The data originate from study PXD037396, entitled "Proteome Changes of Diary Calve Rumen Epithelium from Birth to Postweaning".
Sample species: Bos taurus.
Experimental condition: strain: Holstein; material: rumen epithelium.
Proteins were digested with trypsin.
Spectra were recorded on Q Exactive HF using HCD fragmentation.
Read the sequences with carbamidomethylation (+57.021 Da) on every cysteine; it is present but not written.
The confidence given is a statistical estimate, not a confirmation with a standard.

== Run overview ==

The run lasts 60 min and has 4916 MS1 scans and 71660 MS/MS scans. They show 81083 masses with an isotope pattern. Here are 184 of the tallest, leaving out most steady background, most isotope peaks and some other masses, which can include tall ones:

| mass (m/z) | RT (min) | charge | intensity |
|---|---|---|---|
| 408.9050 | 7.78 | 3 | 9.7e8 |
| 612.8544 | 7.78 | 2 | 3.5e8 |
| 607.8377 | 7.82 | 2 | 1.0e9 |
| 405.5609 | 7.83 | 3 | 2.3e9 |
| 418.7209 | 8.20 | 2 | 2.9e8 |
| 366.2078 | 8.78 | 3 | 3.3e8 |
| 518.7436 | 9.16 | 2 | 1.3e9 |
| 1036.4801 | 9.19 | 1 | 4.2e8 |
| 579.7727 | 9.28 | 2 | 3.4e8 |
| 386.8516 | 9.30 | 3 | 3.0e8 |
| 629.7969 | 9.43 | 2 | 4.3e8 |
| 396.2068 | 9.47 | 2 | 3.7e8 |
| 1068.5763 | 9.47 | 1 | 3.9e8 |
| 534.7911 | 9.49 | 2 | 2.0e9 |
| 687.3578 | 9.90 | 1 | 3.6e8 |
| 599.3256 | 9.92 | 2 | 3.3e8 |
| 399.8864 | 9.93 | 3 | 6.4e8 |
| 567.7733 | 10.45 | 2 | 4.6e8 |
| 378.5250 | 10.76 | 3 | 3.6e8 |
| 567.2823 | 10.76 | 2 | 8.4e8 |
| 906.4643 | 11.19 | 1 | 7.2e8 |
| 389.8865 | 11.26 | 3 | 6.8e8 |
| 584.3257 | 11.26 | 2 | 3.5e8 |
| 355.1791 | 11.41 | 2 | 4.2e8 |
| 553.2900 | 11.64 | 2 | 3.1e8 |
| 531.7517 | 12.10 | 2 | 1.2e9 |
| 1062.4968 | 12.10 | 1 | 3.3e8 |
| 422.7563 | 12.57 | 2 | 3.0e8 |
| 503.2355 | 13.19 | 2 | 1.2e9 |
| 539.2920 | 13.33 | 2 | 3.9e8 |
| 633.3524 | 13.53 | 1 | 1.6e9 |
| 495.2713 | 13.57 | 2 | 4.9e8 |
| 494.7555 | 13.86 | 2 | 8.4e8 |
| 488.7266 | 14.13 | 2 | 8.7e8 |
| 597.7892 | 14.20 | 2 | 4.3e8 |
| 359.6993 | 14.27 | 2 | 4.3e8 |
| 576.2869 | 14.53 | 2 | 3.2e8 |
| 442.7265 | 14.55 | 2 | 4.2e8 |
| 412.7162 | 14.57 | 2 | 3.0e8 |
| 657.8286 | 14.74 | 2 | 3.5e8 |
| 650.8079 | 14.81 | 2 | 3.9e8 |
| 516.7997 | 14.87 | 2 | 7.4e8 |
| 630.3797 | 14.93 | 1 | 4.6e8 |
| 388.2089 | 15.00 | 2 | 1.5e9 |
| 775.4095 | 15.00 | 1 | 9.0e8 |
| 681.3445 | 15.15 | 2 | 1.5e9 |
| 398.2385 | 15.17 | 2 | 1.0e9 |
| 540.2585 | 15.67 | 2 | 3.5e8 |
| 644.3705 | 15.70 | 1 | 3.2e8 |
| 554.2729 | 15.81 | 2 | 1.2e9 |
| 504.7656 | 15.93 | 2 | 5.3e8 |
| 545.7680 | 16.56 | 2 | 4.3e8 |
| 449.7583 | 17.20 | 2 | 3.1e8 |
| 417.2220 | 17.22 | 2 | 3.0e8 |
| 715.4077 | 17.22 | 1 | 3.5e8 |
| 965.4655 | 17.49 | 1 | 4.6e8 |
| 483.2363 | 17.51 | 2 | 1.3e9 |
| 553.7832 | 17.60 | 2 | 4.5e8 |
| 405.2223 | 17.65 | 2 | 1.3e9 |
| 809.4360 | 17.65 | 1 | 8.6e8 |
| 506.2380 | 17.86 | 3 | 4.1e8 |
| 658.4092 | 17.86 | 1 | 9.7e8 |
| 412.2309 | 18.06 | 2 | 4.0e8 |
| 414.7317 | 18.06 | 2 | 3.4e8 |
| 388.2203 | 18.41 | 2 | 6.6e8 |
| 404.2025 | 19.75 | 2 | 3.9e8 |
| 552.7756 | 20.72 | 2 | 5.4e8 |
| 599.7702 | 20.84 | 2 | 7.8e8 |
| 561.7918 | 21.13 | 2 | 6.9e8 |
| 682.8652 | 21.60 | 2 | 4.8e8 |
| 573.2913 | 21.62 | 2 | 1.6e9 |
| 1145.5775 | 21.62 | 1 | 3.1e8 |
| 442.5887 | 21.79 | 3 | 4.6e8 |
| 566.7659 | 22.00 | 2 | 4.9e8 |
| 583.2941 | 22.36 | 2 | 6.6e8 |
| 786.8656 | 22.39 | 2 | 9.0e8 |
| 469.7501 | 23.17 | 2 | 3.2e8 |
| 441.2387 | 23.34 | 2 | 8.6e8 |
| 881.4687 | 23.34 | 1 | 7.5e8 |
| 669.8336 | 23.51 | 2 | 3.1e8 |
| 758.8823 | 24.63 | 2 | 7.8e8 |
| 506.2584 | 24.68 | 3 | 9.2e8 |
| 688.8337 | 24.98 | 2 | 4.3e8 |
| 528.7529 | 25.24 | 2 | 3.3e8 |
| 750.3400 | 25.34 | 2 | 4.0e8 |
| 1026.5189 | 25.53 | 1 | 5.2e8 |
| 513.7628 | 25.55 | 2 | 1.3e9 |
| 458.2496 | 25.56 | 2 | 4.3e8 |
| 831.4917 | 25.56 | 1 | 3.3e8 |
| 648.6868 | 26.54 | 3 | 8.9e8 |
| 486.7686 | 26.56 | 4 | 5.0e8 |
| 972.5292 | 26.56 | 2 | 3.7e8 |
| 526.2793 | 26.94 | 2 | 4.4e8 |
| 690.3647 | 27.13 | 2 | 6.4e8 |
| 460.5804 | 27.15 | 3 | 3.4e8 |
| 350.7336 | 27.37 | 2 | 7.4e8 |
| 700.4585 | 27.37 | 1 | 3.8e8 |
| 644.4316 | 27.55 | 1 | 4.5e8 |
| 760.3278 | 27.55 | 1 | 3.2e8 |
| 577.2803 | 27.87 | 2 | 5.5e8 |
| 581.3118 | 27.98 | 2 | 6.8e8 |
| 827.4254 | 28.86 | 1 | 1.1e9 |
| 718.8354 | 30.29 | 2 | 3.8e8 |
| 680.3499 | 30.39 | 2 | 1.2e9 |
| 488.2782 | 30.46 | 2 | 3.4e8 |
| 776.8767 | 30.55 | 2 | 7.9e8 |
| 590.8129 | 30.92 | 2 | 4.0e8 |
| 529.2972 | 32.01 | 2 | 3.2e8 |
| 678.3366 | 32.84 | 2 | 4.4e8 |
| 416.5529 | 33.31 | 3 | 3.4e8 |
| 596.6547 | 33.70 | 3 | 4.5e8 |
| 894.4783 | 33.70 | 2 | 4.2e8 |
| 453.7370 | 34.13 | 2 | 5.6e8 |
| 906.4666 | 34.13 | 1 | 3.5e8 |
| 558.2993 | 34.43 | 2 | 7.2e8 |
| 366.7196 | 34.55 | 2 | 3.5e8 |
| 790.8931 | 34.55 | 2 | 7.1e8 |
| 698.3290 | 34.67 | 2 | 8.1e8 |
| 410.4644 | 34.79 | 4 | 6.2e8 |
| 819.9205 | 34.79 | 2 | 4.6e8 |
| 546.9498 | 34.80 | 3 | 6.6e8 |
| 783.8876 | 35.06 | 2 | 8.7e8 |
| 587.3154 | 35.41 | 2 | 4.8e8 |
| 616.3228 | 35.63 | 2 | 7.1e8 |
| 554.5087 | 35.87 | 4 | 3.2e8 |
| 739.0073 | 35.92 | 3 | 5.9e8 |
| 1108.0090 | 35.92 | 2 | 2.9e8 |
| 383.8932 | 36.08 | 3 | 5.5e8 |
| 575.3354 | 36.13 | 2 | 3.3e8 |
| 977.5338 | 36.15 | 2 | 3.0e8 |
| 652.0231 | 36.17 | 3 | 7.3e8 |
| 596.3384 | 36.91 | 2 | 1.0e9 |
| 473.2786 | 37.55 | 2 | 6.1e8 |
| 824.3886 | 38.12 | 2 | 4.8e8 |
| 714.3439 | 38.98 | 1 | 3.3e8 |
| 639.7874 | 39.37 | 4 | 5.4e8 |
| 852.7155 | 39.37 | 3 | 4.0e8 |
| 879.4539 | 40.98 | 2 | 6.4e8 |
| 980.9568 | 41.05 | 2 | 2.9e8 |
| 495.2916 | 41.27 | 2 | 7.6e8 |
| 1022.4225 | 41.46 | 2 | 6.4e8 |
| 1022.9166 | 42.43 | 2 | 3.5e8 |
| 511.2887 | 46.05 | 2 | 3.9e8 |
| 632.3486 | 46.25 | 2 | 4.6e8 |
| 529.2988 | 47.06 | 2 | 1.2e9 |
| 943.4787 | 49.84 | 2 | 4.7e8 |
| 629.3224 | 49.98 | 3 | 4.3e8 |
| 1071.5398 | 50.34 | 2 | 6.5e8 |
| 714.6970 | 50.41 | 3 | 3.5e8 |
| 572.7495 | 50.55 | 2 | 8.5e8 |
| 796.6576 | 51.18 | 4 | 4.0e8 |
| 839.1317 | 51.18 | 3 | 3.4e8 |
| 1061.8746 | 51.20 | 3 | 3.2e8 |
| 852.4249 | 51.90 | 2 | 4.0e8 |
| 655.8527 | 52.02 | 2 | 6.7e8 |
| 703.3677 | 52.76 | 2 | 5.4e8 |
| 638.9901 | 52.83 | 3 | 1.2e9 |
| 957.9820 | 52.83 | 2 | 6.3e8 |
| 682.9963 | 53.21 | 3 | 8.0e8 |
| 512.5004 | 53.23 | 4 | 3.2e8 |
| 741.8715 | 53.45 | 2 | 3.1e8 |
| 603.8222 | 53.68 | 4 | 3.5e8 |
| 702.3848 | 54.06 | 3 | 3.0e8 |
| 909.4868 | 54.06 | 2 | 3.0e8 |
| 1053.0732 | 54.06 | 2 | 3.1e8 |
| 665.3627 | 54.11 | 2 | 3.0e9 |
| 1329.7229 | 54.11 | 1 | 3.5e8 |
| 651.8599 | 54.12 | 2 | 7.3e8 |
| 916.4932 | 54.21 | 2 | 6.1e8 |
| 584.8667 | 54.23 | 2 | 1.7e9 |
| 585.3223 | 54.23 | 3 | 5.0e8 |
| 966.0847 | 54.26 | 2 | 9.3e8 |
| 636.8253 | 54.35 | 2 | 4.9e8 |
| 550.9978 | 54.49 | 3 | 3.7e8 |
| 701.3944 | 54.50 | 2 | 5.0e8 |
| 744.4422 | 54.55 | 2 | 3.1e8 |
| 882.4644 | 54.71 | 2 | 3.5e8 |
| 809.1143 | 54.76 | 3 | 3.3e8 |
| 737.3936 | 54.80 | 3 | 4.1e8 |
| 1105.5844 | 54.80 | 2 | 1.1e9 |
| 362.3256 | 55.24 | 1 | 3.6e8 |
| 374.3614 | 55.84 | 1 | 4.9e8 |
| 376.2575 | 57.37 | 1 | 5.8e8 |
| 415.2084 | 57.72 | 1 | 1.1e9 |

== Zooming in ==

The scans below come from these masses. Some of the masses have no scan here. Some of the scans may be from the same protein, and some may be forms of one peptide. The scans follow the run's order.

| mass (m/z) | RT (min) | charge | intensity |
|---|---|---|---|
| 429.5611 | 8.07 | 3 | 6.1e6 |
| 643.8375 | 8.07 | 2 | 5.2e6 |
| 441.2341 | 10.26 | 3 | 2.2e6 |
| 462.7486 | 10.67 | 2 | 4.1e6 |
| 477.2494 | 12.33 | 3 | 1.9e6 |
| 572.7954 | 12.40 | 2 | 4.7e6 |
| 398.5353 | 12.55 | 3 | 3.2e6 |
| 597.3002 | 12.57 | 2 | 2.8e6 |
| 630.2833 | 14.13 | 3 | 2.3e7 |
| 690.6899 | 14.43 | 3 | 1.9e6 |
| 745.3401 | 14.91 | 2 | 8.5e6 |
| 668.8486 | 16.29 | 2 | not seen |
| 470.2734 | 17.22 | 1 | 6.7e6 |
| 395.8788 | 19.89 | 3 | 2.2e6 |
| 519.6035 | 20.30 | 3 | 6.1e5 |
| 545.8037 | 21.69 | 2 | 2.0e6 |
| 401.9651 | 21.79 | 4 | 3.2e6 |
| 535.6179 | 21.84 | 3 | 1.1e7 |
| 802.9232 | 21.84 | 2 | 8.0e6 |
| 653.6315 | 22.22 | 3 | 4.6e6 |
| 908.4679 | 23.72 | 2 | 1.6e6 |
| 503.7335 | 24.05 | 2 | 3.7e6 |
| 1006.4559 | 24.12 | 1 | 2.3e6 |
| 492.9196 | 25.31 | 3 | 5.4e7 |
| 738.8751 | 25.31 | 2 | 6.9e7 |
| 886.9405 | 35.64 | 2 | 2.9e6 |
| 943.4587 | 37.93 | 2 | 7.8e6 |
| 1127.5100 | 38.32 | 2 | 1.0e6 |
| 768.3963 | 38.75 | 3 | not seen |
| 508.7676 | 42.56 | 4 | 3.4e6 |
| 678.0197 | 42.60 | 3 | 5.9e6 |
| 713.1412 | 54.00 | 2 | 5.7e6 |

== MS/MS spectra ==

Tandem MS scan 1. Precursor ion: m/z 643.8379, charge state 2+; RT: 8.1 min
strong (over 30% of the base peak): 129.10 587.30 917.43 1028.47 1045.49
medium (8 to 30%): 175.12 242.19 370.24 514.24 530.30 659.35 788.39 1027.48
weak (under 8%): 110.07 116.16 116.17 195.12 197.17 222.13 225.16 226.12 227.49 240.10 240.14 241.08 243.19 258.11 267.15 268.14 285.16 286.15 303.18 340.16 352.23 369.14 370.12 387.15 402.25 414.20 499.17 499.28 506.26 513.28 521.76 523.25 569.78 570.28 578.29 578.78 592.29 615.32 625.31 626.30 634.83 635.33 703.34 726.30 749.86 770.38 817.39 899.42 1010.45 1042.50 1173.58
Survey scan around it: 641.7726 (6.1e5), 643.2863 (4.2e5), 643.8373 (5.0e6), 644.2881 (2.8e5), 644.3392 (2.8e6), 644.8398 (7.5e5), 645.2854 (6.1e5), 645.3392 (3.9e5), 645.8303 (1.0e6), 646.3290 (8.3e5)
What each peak is:
  175.12 y1 +R
  303.18 y2 +Q
  402.25 y3 +V
  530.30 y4 +Q
  659.35 y5 +E
  788.39 y6 +E
  917.43 y7 +E
  1045.49 y8 +Q
  523.25 y8++
  1173.58 y9 +K
  587.30 y9++
  242.19 b2 +LK
  370.24 b3 +Q
  499.28 b4 +E
  286.15 y2-NH3
  513.28 y4-NH3
  770.38 y6-H2O
  899.42 y7-H2O
  1027.48 y8-H2O
  1028.47 y8-NH3
  514.24 y8-H2O++
  578.29 y9-H2O++
  578.78 y9-NH3++
  352.23 b3-H2O
  635.33 p-NH3++
  258.11 internal QE
  369.14 internal QEE-H2O
  387.15 internal QEE
Peptide candidates:
1. LKQEEEQVQR: almost certain

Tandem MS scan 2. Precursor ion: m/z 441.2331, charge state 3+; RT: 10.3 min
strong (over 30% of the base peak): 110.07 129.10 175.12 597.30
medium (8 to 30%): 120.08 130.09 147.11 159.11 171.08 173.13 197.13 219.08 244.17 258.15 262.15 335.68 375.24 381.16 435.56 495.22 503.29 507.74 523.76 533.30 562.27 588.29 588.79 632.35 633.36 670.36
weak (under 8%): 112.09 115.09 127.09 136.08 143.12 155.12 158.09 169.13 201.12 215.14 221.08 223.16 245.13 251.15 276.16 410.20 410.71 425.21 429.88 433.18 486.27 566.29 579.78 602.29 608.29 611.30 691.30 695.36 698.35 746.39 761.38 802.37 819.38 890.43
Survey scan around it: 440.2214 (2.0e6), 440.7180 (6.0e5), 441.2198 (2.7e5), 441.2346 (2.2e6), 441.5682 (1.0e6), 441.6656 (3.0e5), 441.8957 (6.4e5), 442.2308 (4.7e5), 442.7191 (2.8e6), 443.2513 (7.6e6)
What each peak is:
  175.12 y1 +R
  262.15 y2 +S
  375.24 y3 +L
  503.29 y4 +Q
  632.35 y5 +E
  761.38 y6 +E
  890.43 y7 +E
  523.76 y8++ +R
  597.30 y9++ +F
  410.20 b6++
  158.09 y1-NH3
  245.13 y2-NH3
  486.27 y4-NH3
  588.29 y9-H2O++
  588.79 y9-NH3++
  802.37 b6-NH3
  435.56 p-NH3+++
  173.13 internal LS-CO
  201.12 internal LS
  112.09 imm(R-NH3)
  120.08 imm(F)
Peptide candidates:
1. KFREEEQLSR: almost certain

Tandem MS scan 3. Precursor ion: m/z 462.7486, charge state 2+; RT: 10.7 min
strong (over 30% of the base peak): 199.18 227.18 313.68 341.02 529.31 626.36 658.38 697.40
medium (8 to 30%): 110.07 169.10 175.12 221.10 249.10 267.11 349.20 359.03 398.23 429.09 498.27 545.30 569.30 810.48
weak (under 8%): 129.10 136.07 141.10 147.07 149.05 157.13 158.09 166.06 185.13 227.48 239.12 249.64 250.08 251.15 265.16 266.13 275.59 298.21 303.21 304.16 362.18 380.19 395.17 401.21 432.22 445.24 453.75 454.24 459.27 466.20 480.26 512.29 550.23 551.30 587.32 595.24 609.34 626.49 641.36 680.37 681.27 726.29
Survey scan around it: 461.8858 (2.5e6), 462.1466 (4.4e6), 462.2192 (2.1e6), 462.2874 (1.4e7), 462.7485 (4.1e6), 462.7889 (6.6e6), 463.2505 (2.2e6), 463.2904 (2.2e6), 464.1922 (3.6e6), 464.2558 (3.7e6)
What each peak is:
  175.12 y1 +R
  304.16 y2 +E
  432.22 y3 +Q
  545.30 y4 +L
  658.38 y5 +L
  398.23 y6++ +H
  267.11 b2 +EH
  380.19 b3 +L
  158.09 y1-NH3
  641.36 y5-NH3
  249.10 b2-H2O
  362.18 b3-H2O
  239.12 a2
  453.75 p-H2O++
  110.07 imm(H)
Peptide candidates:
1. EHLLQER: almost certain

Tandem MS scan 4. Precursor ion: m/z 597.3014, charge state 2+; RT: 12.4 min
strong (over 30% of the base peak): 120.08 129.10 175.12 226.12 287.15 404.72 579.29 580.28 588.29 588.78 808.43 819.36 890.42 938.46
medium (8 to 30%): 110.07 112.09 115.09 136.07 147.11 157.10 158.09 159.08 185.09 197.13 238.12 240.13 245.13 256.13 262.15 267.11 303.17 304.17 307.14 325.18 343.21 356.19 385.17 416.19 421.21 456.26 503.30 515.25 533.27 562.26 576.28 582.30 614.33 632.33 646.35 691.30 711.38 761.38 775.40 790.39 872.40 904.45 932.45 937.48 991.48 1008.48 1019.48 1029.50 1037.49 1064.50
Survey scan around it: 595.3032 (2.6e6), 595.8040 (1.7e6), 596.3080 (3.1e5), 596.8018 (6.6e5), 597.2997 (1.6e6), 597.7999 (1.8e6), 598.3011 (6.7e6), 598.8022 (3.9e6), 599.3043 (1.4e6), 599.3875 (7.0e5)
Compared with scan 2, the neutral mass is about 128.09 Da lighter. The peaks in common include that scan's y1, y2, y4, y5, y6 and y7.
What each peak is:
  175.12 y1 +R
  262.15 y2 +S
  503.30 y4 +QL
  632.33 y5 +E
  761.38 y6 +E
  890.42 y7 +E
  304.17 b2 +FR
  562.26 b4 +EE
  691.30 b5 +E
  819.36 b6 +Q
  932.45 b7 +L
  1019.48 b8 +S
  158.09 y1-NH3
  245.13 y2-NH3
  614.33 y5-H2O
  872.40 y7-H2O
  1029.50 y8-NH3
  515.25 y8-NH3++
  287.15 b2-NH3
  416.19 b3-NH3
  904.45 a7
  991.48 a8
  588.29 p-H2O++
  588.78 p-NH3++
  112.09 imm(R-NH3)
  120.08 imm(F)
Peptide candidates:
1. FREEEQLSR: almost certain

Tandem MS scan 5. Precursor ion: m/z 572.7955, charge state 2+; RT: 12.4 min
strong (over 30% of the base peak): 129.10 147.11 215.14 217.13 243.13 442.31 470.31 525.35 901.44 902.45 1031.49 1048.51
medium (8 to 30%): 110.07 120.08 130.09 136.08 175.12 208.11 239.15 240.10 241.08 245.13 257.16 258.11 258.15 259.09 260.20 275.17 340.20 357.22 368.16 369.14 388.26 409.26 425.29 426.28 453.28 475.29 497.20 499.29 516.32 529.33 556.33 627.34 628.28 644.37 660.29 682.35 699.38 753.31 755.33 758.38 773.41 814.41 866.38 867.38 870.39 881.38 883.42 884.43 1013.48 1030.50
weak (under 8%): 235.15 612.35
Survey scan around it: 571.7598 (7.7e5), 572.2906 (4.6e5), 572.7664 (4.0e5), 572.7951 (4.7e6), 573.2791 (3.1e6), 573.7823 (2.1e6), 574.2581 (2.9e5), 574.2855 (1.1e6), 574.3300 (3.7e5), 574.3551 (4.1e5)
What each peak is:
  147.11 y1 +K
  275.17 y2 +Q
  388.26 y3 +L
  516.32 y4 +Q
  644.37 y5 +Q
  773.41 y6 +E
  902.45 y7 +E
  1031.49 y8 +E
  243.13 b2 +LE
  129.10 y1-H2O
  130.09 y1-NH3
  257.16 y2-H2O
  258.15 y2-NH3
  499.29 y4-NH3
  627.34 y5-NH3
  1013.48 y8-H2O
  215.14 a2
Peptide candidates:
1. LEEEQQLQK: almost certain

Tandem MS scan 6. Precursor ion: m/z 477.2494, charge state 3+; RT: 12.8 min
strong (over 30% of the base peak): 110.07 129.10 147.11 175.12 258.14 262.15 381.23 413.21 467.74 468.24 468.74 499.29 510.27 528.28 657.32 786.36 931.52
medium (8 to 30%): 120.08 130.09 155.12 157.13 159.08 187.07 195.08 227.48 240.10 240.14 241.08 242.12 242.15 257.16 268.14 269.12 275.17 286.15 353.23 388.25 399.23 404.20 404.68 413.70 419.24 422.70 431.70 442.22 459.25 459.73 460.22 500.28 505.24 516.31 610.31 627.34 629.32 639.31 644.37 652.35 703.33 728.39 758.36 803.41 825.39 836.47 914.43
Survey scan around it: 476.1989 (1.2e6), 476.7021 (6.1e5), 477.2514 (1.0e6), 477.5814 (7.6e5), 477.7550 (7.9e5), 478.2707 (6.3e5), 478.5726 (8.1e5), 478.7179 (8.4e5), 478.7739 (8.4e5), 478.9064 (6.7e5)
Compared with scan 5, the neutral mass is about 285.15 Da heavier. The peaks in common include scan 5's y1, y2, y3, y4 and y5. Shifted by that mass: that scan's b2 to 528.28 (b4 here).
What each peak is:
  147.11 y1 +K
  275.17 y2 +Q
  388.25 y3 +L
  516.31 y4 +Q
  644.37 y5 +Q
  286.15 b2 +ER
  399.23 b3 +L
  528.28 b4 +E
  657.32 b5 +E
  786.36 b6 +E
  914.43 b7 +Q
  129.10 y1-H2O
  130.09 y1-NH3
  257.16 y2-H2O
  258.14 y2-NH3
  499.29 y4-NH3
  627.34 y5-NH3
  268.14 b2-H2O
  269.12 b2-NH3
  381.23 b3-H2O
  510.27 b4-H2O
  639.31 b5-H2O
  500.28 a4
  629.32 a5
Peptide candidates:
1. ERLEEEQQLQK: almost certain

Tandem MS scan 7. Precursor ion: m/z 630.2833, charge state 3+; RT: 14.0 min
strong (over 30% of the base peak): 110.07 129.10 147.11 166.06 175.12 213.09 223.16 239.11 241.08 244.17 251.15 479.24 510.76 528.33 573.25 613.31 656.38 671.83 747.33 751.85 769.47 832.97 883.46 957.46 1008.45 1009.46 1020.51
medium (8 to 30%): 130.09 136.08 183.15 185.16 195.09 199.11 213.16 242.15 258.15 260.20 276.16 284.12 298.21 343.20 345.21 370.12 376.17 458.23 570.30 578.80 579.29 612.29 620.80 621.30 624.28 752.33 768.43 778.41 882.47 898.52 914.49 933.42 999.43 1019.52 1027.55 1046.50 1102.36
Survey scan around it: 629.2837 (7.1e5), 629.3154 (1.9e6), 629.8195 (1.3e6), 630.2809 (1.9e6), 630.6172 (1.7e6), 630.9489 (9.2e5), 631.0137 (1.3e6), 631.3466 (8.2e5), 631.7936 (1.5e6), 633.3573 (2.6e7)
What each peak is:
  147.11 y1 +K
  244.17 y2 +P
  528.33 y4 +QR
  656.38 y5 +Q
  769.47 y6 +L
  898.52 y7 +E
  1027.55 y8 +E
  578.80 y9++ +E
  671.83 y11++ +GE
  751.85 y12++ +C
  129.10 y1-H2O
  130.09 y1-NH3
  241.08 b2-NH3
  370.12 b3-NH3
  1102.36 b9-H2O
  624.28 p-H2O+++
Peptide candidates:
1. QEECGEEEELQQRPK: almost certain

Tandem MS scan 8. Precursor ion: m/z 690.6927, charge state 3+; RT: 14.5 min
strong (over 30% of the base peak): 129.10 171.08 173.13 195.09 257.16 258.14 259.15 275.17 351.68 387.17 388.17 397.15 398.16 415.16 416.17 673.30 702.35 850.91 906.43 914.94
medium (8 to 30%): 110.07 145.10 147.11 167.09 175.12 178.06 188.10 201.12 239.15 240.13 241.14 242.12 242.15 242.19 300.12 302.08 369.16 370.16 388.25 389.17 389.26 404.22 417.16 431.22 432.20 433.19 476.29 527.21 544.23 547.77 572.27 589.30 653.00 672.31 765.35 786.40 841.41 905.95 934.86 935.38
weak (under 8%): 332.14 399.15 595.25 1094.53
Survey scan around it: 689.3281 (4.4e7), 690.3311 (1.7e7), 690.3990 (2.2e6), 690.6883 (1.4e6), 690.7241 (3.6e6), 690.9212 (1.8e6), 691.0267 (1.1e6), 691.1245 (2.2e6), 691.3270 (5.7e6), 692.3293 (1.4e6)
Relative to scan 1, this peptide measures about 783.40 Da heavier. Shared peaks include that scan's b2 and y1. Moved by the same mass, divided by the ion's charge: scan 1's y8++ to 914.94 (y14++ here).
What each peak is:
  175.12 y1 +R
  786.40 y12++
  850.91 y13++ +E
  914.94 y14++ +Q
  653.00 y15+++ +K
  242.19 b2 +LK
  905.95 y14-H2O++
  906.43 y14-NH3++
  241.14 b4-H2O++
Peptide candidates:
1. LKQEEEQVQREEQLQR: highly likely

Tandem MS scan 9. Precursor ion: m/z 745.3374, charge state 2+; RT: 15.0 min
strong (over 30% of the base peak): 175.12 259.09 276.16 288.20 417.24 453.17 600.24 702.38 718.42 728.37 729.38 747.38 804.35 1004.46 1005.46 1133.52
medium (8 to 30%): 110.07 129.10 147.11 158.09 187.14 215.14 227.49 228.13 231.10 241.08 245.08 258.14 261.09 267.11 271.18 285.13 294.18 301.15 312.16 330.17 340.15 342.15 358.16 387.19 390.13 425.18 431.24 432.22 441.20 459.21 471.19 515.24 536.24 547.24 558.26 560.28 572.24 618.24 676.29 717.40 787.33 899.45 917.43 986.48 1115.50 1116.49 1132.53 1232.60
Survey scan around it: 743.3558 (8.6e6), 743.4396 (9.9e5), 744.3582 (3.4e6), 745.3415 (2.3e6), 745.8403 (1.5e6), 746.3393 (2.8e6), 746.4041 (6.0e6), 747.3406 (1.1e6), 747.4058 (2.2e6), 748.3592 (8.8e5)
What each peak is:
  175.12 y1 +R
  432.22 y3 +QE
  547.24 y4 +D
  676.29 y5 +E
  804.35 y6 +Q
  917.43 y7 +L
  1004.46 y8 +S
  1132.53 y9 +Q
  259.09 b2 +EE
  358.16 b3 +V
  158.09 y1-NH3
  1115.50 y9-NH3
  241.08 b2-H2O
  340.15 b3-H2O
  231.10 a2
  330.17 a3
Peptide candidates:
1. EEVQSLQEDQER: almost certain

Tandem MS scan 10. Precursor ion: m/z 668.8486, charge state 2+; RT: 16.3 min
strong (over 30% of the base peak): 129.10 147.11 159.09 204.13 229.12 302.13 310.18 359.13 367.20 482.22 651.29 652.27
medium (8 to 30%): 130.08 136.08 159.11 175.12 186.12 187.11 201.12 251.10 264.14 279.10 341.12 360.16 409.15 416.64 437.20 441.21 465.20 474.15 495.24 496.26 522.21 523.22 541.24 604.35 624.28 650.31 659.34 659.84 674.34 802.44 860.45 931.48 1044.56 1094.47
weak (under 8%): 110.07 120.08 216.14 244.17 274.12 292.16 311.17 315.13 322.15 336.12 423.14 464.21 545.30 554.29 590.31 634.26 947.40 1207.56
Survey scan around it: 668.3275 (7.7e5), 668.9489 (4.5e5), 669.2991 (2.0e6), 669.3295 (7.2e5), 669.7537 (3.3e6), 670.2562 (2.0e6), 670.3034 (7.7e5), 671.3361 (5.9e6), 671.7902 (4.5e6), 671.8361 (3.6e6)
What each peak is:
  175.12 y1 +R
  545.30 y4 +ELQ
  674.34 y5 +E
  802.44 y6 +K
  931.48 y7 +E
  1044.56 y8 +L
  274.12 b2-H2O
  264.14 a2
  659.34 p-H2O++
  659.84 p-NH3++
  136.08 imm(Y)
Peptide candidates:
1. QYLEKEELQR selected as M+1: highly likely

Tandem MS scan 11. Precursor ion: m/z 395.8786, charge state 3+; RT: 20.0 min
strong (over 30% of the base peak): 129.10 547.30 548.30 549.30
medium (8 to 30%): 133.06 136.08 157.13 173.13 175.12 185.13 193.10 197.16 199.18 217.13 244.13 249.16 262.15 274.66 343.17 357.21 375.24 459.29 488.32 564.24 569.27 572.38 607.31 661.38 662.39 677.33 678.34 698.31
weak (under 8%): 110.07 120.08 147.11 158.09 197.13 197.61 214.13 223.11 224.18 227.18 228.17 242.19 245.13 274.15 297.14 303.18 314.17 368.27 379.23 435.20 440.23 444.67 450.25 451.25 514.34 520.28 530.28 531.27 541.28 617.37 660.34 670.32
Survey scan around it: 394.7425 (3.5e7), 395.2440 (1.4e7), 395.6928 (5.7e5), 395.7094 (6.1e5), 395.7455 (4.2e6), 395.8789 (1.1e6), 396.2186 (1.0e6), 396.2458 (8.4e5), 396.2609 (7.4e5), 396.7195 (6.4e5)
What each peak is:
  175.12 y1 +R
  262.15 y2 +S
  375.24 y3 +L
  488.32 y4 +L
  617.37 y5 +E
  214.13 b2 +GR
  343.17 b3 +E
  440.23 b4 +P
  569.27 b5 +E
  698.31 b6 +E
  158.09 y1-NH3
  245.13 y2-NH3
  541.28 a5
  670.32 a6
Peptide candidates:
1. GREPEELLSR: almost certain

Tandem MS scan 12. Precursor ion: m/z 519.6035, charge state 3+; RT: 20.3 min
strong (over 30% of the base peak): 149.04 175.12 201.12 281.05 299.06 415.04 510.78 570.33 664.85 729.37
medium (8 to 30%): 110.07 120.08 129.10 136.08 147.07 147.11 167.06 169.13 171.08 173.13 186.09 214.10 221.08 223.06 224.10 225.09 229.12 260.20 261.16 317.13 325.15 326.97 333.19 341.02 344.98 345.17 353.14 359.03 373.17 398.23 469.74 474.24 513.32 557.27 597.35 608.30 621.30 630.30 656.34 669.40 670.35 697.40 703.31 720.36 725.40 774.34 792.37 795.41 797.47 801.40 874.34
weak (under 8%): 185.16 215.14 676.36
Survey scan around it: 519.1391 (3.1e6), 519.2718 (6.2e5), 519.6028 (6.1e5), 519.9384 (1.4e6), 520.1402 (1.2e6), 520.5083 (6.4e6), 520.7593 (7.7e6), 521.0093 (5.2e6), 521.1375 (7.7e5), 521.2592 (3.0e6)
What each peak is:
  175.12 y1 +R
  608.30 y9++
  664.85 y10++ +L
  729.37 y11++ +E
  229.12 b2 +VE
  656.34 y5-NH3
  720.36 y11-H2O++
  201.12 a2
Peptide candidates:
1. VELQREEEQLQR: highly likely

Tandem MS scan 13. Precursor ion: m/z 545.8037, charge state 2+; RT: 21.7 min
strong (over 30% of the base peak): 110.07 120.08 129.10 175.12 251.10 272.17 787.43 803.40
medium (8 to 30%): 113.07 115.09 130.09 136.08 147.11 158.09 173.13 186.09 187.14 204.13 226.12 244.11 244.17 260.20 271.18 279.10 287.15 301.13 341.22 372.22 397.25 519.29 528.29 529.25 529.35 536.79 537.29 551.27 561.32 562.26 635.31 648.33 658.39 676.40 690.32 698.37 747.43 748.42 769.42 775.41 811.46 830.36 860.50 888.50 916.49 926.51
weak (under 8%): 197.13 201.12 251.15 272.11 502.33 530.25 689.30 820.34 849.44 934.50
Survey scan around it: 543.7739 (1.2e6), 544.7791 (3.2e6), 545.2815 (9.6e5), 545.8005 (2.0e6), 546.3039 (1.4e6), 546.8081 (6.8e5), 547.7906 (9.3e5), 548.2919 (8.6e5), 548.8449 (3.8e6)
What each peak is:
  175.12 y1 +R
  529.35 y4 +QLL
  658.39 y5 +E
  787.43 y6 +E
  562.26 b4
  690.32 b5 +Q
  803.40 b6 +L
  916.49 b7 +L
  158.09 y1-NH3
  271.18 y2-NH3
  769.42 y6-H2O
  926.51 y7-NH3
  287.15 b2-NH3
  775.41 a6
  888.50 a7
  536.79 p-H2O++
  537.29 p-NH3++
  120.08 imm(F)
Peptide candidates:
1. FREEQLLR: almost certain

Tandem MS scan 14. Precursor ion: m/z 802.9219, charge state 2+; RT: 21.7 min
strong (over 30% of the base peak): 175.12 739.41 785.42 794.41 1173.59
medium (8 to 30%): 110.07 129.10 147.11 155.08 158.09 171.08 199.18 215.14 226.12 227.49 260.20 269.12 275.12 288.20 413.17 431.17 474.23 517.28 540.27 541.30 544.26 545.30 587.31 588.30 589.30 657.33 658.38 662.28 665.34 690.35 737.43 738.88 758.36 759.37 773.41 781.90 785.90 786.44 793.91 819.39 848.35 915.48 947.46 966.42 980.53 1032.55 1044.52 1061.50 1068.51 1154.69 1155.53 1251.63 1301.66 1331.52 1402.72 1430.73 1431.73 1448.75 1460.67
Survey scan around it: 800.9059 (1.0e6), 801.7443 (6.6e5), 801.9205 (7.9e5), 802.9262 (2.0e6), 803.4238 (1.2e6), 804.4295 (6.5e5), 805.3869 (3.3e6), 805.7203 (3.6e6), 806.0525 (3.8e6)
What each peak is:
  175.12 y1 +R
  545.30 y4 +LQE
  658.38 y5 +L
  786.44 y6 +Q
  915.48 y7 +E
  1044.52 y8 +E
  1173.59 y9 +E
  665.34 y10++ +R
  738.88 y11++ +F
  690.35 b5
  819.39 b6 +E
  947.46 b7 +Q
  474.23 b7++
  587.31 b9++ +LL
  1301.66 b10 +Q
  1430.73 b11 +E
  158.09 y1-NH3
  1402.72 a11
  793.91 p-H2O++
  794.41 p-NH3++
  1431.73 b11 M+1
Peptide candidates:
1. KFREEEQLLQER: almost certain

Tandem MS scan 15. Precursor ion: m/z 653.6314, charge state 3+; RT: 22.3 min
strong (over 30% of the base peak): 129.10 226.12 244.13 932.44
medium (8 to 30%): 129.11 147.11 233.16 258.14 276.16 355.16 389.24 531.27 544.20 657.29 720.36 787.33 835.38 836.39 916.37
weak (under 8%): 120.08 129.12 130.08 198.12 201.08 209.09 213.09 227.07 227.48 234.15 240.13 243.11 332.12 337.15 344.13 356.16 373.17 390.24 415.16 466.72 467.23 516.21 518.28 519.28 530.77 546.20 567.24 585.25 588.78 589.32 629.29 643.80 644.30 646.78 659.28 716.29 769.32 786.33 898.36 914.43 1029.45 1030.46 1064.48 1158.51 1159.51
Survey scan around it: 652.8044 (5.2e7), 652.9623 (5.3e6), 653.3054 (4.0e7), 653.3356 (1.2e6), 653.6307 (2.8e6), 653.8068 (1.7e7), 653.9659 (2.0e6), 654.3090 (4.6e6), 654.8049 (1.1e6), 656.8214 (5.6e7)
What each peak is:
  234.15 y2 +SK
  567.24 y10++
  589.32 y6-NH3
  233.16 a2
  120.08 imm(F)
Peptide candidates:
1. IFNQYASHDCDGTTLSK selected as M+2: about even
2. ESPSSDVFDHSPIDGLEK: less likely
The evidence is split between these peptides.

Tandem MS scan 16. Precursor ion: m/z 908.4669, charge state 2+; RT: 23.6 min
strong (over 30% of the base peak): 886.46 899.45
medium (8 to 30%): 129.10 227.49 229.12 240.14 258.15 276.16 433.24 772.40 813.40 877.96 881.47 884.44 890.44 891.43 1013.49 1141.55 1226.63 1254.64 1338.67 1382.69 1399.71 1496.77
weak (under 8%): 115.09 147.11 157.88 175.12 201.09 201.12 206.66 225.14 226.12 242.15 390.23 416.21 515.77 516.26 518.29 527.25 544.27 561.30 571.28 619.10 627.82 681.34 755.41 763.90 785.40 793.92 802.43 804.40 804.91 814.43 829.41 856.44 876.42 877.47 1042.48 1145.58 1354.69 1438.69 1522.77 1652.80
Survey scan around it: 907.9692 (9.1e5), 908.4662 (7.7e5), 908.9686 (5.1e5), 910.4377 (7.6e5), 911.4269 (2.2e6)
What each peak is:
  147.11 y1 +K
  276.16 y2 +E
  561.30 y4 +Q(+0.98)R
  802.43 y6 +QL
  793.92 y12++
  229.12 b2 +VE
  755.41 b6
  884.44 b7 +E
  1013.49 b8 +E
  1141.55 b9 +Q
  571.28 b9++
  1254.64 b10 +L
  627.82 b10++
  129.10 y1-H2O
  258.15 y2-H2O
  544.27 y4-NH3
  785.40 y6-NH3
  1522.77 b12-NH3
  201.12 a2
  899.45 p-NH3++
Peptide candidates:
1. VELQREEEQLQ(+0.98)REK selected as M+1: highly likely

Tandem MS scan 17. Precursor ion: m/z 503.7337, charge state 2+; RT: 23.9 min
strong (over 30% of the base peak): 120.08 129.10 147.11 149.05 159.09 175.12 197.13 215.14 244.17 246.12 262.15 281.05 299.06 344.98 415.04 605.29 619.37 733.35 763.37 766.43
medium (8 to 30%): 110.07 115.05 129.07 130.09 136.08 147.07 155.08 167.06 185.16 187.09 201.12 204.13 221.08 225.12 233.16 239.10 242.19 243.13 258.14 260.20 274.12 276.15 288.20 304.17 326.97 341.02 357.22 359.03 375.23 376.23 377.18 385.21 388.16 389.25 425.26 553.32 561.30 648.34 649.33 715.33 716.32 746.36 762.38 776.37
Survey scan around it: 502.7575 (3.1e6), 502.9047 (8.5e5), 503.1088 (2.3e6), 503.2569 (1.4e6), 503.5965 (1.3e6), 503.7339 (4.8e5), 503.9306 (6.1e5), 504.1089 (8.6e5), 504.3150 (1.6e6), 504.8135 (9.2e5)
What each peak is:
  175.12 y1 +R
  262.15 y2 +S
  377.18 y3 +D
  605.29 y5 +LD
  733.35 y6 +Q
  274.12 b2 +SW
  715.33 y6-H2O
  716.32 y6-NH3
  246.12 a2
  159.09 imm(W)
Peptide candidates:
1. SWQLDDSR: almost certain

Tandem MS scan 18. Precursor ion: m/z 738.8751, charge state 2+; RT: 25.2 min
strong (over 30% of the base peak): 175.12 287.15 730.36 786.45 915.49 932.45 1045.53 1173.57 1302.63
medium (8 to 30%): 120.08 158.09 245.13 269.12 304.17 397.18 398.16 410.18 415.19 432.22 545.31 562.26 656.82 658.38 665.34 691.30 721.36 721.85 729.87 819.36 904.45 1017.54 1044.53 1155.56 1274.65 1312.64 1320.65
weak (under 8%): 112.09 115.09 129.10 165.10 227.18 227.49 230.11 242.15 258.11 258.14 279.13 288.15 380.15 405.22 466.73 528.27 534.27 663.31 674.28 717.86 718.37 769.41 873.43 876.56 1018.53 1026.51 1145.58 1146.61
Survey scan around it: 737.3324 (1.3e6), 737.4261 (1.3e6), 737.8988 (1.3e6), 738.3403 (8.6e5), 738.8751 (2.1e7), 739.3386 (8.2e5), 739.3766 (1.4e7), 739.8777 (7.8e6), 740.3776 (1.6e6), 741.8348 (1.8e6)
Compared with scan 14, this peptide measures about 128.09 Da lighter. Shared peaks include scan 14's y1, y4, y5, y6, y7, y8 and y10++. Shifted by that mass, divided by the ion's charge: that scan's b5 to 562.26 (b4 here), b6 to 691.30 (b5 here), b7 to 819.36 (b6 here), b7++ to 410.18 (b6++ here), b10 to 1173.57 (b9 here).
What each peak is:
  175.12 y1 +R
  432.22 y3 +QE
  545.31 y4 +L
  658.38 y5 +L
  786.45 y6 +Q
  915.49 y7 +E
  1044.53 y8 +E
  665.34 y10++ +RE
  304.17 b2 +FR
  562.26 b4 +EE
  691.30 b5 +E
  819.36 b6 +Q
  410.18 b6++
  932.45 b7 +L
  466.73 b7++
  1045.53 b8 +L
  1173.57 b9 +Q
  1302.63 b10 +E
  158.09 y1-NH3
  415.19 y3-NH3
  528.27 y4-NH3
  769.41 y6-NH3
  1026.51 y8-H2O
  1312.64 y10-NH3
  656.82 y10-NH3++
  287.15 b2-NH3
  674.28 b5-NH3
  1155.56 b9-H2O
  405.22 a3
  534.27 a4
  663.31 a5
  904.45 a7
  729.87 p-H2O++
  730.36 p-NH3++
  227.18 internal LL
  230.11 internal EQ-CO
  242.15 internal QL
  258.11 internal EQ
  112.09 imm(R-NH3)
  120.08 imm(F)
Peptide candidates:
1. FREEEQLLQER: almost certain

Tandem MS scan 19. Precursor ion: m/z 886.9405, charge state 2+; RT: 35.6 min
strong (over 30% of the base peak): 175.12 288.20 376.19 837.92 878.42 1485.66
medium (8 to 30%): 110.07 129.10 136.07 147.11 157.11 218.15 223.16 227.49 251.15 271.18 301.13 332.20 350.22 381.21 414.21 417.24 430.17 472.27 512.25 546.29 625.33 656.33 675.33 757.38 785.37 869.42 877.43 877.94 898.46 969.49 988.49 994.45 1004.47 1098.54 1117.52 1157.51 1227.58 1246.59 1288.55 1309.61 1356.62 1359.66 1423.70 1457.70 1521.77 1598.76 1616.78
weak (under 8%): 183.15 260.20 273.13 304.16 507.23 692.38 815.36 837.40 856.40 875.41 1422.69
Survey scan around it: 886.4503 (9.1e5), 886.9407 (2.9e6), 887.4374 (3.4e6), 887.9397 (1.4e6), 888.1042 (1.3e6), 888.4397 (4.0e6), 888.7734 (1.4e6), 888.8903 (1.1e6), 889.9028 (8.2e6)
What each peak is:
  175.12 y1 +R
  288.20 y2 +L
  417.24 y3 +E
  546.29 y4 +E
  675.33 y5 +E
  875.41 y7 +AE
  988.49 y8 +L
  1117.52 y9 +E
  1246.59 y10 +E
  1359.66 y11 +L
  1616.78 y13 +QE
  414.21 b3 +RQE
  656.33 b5 +LE
  785.37 b6 +E
  898.46 b7 +L
  969.49 b8 +A
  1098.54 b9 +E
  1227.58 b10 +E
  1356.62 b11 +E
  1485.66 b12 +E
  1598.76 b13 +L
  157.11 y1-H2O
  271.18 y2-NH3
  757.38 a6
  877.94 p-H2O++
  878.42 p-NH3++
Peptide candidates:
1. RQELEELAEEEELR: almost certain

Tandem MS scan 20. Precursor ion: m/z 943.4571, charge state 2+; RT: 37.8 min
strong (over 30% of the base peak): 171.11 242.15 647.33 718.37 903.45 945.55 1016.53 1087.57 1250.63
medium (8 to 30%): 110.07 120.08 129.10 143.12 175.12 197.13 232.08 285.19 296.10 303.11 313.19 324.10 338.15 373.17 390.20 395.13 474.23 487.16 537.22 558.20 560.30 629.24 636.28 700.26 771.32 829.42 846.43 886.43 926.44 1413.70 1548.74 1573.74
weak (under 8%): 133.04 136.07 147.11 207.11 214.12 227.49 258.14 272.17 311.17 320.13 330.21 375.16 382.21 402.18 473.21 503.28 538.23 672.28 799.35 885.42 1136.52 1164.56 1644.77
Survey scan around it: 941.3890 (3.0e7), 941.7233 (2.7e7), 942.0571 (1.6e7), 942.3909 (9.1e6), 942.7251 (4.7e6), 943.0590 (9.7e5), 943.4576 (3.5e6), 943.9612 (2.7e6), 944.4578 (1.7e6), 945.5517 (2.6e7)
What each peak is:
  147.11 y1 +K
  390.20 y3 +NE
  503.28 y4 +L
  560.30 y5 +G
  647.33 y6 +S
  718.37 y7 +A
  846.43 y8 +Q
  903.45 y9 +G
  1016.53 y10 +L
  1087.57 y11 +A
  1250.63 y12 +Y
  1413.70 y13 +Y
  1573.74 y14 +C
  1644.77 y15 +A
  171.11 b2 +VA
  242.15 b3 +A
  313.19 b4 +A
  473.21 b5 +C
  636.28 b6 +Y
  799.35 b7 +Y
  129.10 y1-H2O
  258.14 y2-H2O
  373.17 y3-NH3
  829.42 y8-NH3
  886.43 y9-NH3
  885.42 y17-NH3++
  143.12 a2
  285.19 a4
  214.12 internal AAA
  232.08 internal AC
  296.10 internal CY-CO
  303.11 internal AAC
  324.10 internal CY
  395.13 internal ACY
  487.16 internal CYY
  558.20 internal ACYY
  133.04 imm(C(cam))
  136.07 imm(Y)
Peptide candidates:
1. VAAACYYALGQASGLNEK: almost certain

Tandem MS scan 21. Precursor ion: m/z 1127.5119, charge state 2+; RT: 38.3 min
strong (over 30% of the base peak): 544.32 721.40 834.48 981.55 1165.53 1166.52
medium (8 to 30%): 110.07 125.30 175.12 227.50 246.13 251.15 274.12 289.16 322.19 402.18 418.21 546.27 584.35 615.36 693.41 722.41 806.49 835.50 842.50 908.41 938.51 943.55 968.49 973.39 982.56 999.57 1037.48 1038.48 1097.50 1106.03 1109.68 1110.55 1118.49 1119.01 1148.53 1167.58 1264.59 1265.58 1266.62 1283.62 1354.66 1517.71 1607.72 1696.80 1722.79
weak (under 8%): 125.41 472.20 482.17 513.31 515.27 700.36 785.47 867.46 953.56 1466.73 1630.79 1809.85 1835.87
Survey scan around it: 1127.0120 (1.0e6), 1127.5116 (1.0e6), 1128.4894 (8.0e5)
What each peak is:
  175.12 y1 +R
  418.21 y3 +QD
  546.27 y4 +Q
  908.41 y7 +SQF
  1037.48 y8 +E
  1165.53 y9 +Q
  1264.59 y10 +V
  274.12 b2 +SW
  402.18 b3 +Q
  515.27 b4 +L
  246.13 a2
  1038.48 y8 M+1
  1166.52 y9 M+1
Peptide candidates:
1. SWQLDDSRVQESQFQQDR selected as M+2: about even
2. SWQLDDSRVQ(+0.98)ESQFQQDR selected as M+1: less likely
A deamidated peptide is hard to tell from a heavier isotope of the unmodified one.

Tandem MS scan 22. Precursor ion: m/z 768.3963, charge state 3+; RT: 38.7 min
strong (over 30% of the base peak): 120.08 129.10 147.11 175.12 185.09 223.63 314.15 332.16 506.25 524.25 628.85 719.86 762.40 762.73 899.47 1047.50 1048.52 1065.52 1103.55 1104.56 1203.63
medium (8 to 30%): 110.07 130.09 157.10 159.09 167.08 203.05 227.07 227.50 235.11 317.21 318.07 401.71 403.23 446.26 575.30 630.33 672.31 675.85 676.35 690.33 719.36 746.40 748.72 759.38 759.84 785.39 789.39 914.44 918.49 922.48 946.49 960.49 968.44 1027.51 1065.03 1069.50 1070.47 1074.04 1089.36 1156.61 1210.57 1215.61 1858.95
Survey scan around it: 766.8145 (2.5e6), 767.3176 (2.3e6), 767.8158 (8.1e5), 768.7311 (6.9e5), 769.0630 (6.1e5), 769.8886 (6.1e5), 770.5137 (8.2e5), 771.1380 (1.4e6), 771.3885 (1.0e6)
What each peak is:
  175.12 y1 +R
  223.63 y3++ +RD
  401.71 y6++ +LQD
  628.85 y10++
  899.47 y15++
  1074.04 y18++ +PHD
  506.25 b4
  1047.50 b9
  524.25 b9++
  630.33 b11++ +LV
  1065.03 b18++
  672.31 y5-NH3
  785.39 y6-NH3
  1027.51 y8-NH3
  1065.52 y18-NH3++
  914.44 b8-H2O
  762.40 p-H2O+++
  762.73 p-NH3+++
  110.07 imm(H)
Peptide candidates:
1. RPHDPETVDLVLELQDRDR: highly likely

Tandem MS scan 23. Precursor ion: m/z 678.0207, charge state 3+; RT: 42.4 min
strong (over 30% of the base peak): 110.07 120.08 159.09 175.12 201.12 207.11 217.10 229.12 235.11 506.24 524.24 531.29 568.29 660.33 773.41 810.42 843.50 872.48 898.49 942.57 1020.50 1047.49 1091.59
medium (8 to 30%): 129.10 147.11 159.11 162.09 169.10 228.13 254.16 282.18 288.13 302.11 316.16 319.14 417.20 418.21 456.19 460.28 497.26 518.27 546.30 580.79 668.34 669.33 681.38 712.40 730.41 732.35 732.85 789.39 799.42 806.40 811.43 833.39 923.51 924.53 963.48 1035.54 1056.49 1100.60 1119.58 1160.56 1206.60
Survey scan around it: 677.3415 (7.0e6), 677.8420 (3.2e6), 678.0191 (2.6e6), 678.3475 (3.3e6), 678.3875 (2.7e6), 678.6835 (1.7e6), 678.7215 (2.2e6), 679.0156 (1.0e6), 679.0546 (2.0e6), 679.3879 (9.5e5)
Against scan 22, the neutral mass is about 271.13 Da lighter. Shared peaks include scan 22's b4, b9, b9++ and y1.
What each peak is:
  175.12 y1 +R
  418.21 y3 +QD
  531.29 y4 +L
  660.33 y5 +E
  773.41 y6 +L
  872.48 y7 +V
  1100.60 y9 +DL
  254.16 b2 +RP
  506.24 b4 +HD
  732.35 b6 +PE
  833.39 b7 +T
  417.20 b7++
  1047.49 b9 +VD
  524.24 b9++
  1160.56 b10 +L
  580.79 b10++
  799.42 b14-NH3++
  110.07 imm(H)
Peptide candidates:
1. RPHDPETVDLVLELQDR: almost certain
Further peaks fit a co-eluting peptide: KISSVQSIVPALEIANAHR, charge 3, m/z 678.39; its peaks: y5 568.29, y6 681.38, b7 730.41, y7 810.42, b8 843.50, y10 1091.59

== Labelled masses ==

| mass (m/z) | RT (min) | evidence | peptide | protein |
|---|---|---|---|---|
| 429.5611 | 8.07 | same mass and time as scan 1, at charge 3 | LKQEEEQVQR | TCHH |
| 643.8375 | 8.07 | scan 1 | LKQEEEQVQR | TCHH |
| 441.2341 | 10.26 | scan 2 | KFREEEQLSR | TCHH |
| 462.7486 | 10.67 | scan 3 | EHLLQER | TCHH |
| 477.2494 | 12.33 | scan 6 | ERLEEEQQLQK | TCHH |
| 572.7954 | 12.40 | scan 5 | LEEEQQLQK | TCHH |
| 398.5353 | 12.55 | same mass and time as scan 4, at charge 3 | FREEEQLSR | TCHH |
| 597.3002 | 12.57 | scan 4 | FREEEQLSR | TCHH |
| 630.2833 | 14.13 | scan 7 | QEECGEEEELQQRPK | TCHH |
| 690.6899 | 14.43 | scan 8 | LKQEEEQVQREEQLQR | TCHH |
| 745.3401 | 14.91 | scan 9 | EEVQSLQEDQER | TCHH |
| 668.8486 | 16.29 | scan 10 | QYLEKEELQR selected as M+1 | TCHH |
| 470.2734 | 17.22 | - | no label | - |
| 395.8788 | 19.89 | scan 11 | GREPEELLSR | TCHH |
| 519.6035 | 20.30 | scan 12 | VELQREEEQLQR | TCHH |
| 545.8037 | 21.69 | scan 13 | FREEQLLR | TCHH |
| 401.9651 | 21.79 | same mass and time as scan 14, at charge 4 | KFREEEQLLQER | TCHH |
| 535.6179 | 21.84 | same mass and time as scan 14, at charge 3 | KFREEEQLLQER | TCHH |
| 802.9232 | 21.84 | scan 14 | KFREEEQLLQER | TCHH |
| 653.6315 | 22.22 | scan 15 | IFNQYASHDCDGTTLSK selected as M+2 (uncertain) | TCHH, if the peptide is right |
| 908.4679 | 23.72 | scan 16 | VELQREEEQLQ(+0.98)REK selected as M+1 | TCHH |
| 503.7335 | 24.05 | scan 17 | SWQLDDSR | TCHH |
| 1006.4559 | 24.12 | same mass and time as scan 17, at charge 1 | SWQLDDSR | TCHH |
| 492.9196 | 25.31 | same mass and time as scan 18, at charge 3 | FREEEQLLQER | TCHH |
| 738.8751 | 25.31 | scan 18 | FREEEQLLQER | TCHH |
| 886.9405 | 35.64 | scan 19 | RQELEELAEEEELR | TCHH |
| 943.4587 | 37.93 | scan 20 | VAAACYYALGQASGLNEK | TCHH |
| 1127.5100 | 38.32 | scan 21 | SWQLDDSRVQESQFQQDR selected as M+2 (uncertain) | TCHH |
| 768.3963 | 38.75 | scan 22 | RPHDPETVDLVLELQDRDR | TCHH |
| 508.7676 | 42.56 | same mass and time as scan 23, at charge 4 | RPHDPETVDLVLELQDR | TCHH |
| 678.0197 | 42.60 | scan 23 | RPHDPETVDLVLELQDR | TCHH |
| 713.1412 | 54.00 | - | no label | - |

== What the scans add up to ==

- Scans 1, 2, 3, 4, 5, 6, 7, 8, 9, 10, 11, 12, 13, 14, 16, 17, 18, 19, 20, 21, 22 and 23: 22 peptides of Trichohyalin (TCHH, A0A3Q1LZM5). These scans cover residues 47-65, 81-98, 134-147, 162-186, 233-243, 280-291, 367-382, 423-432, 563-576, 661-678, 766-775, 786-792, 829-836 and 850-861 of its 1414 residues. Scan 15 may belong here too.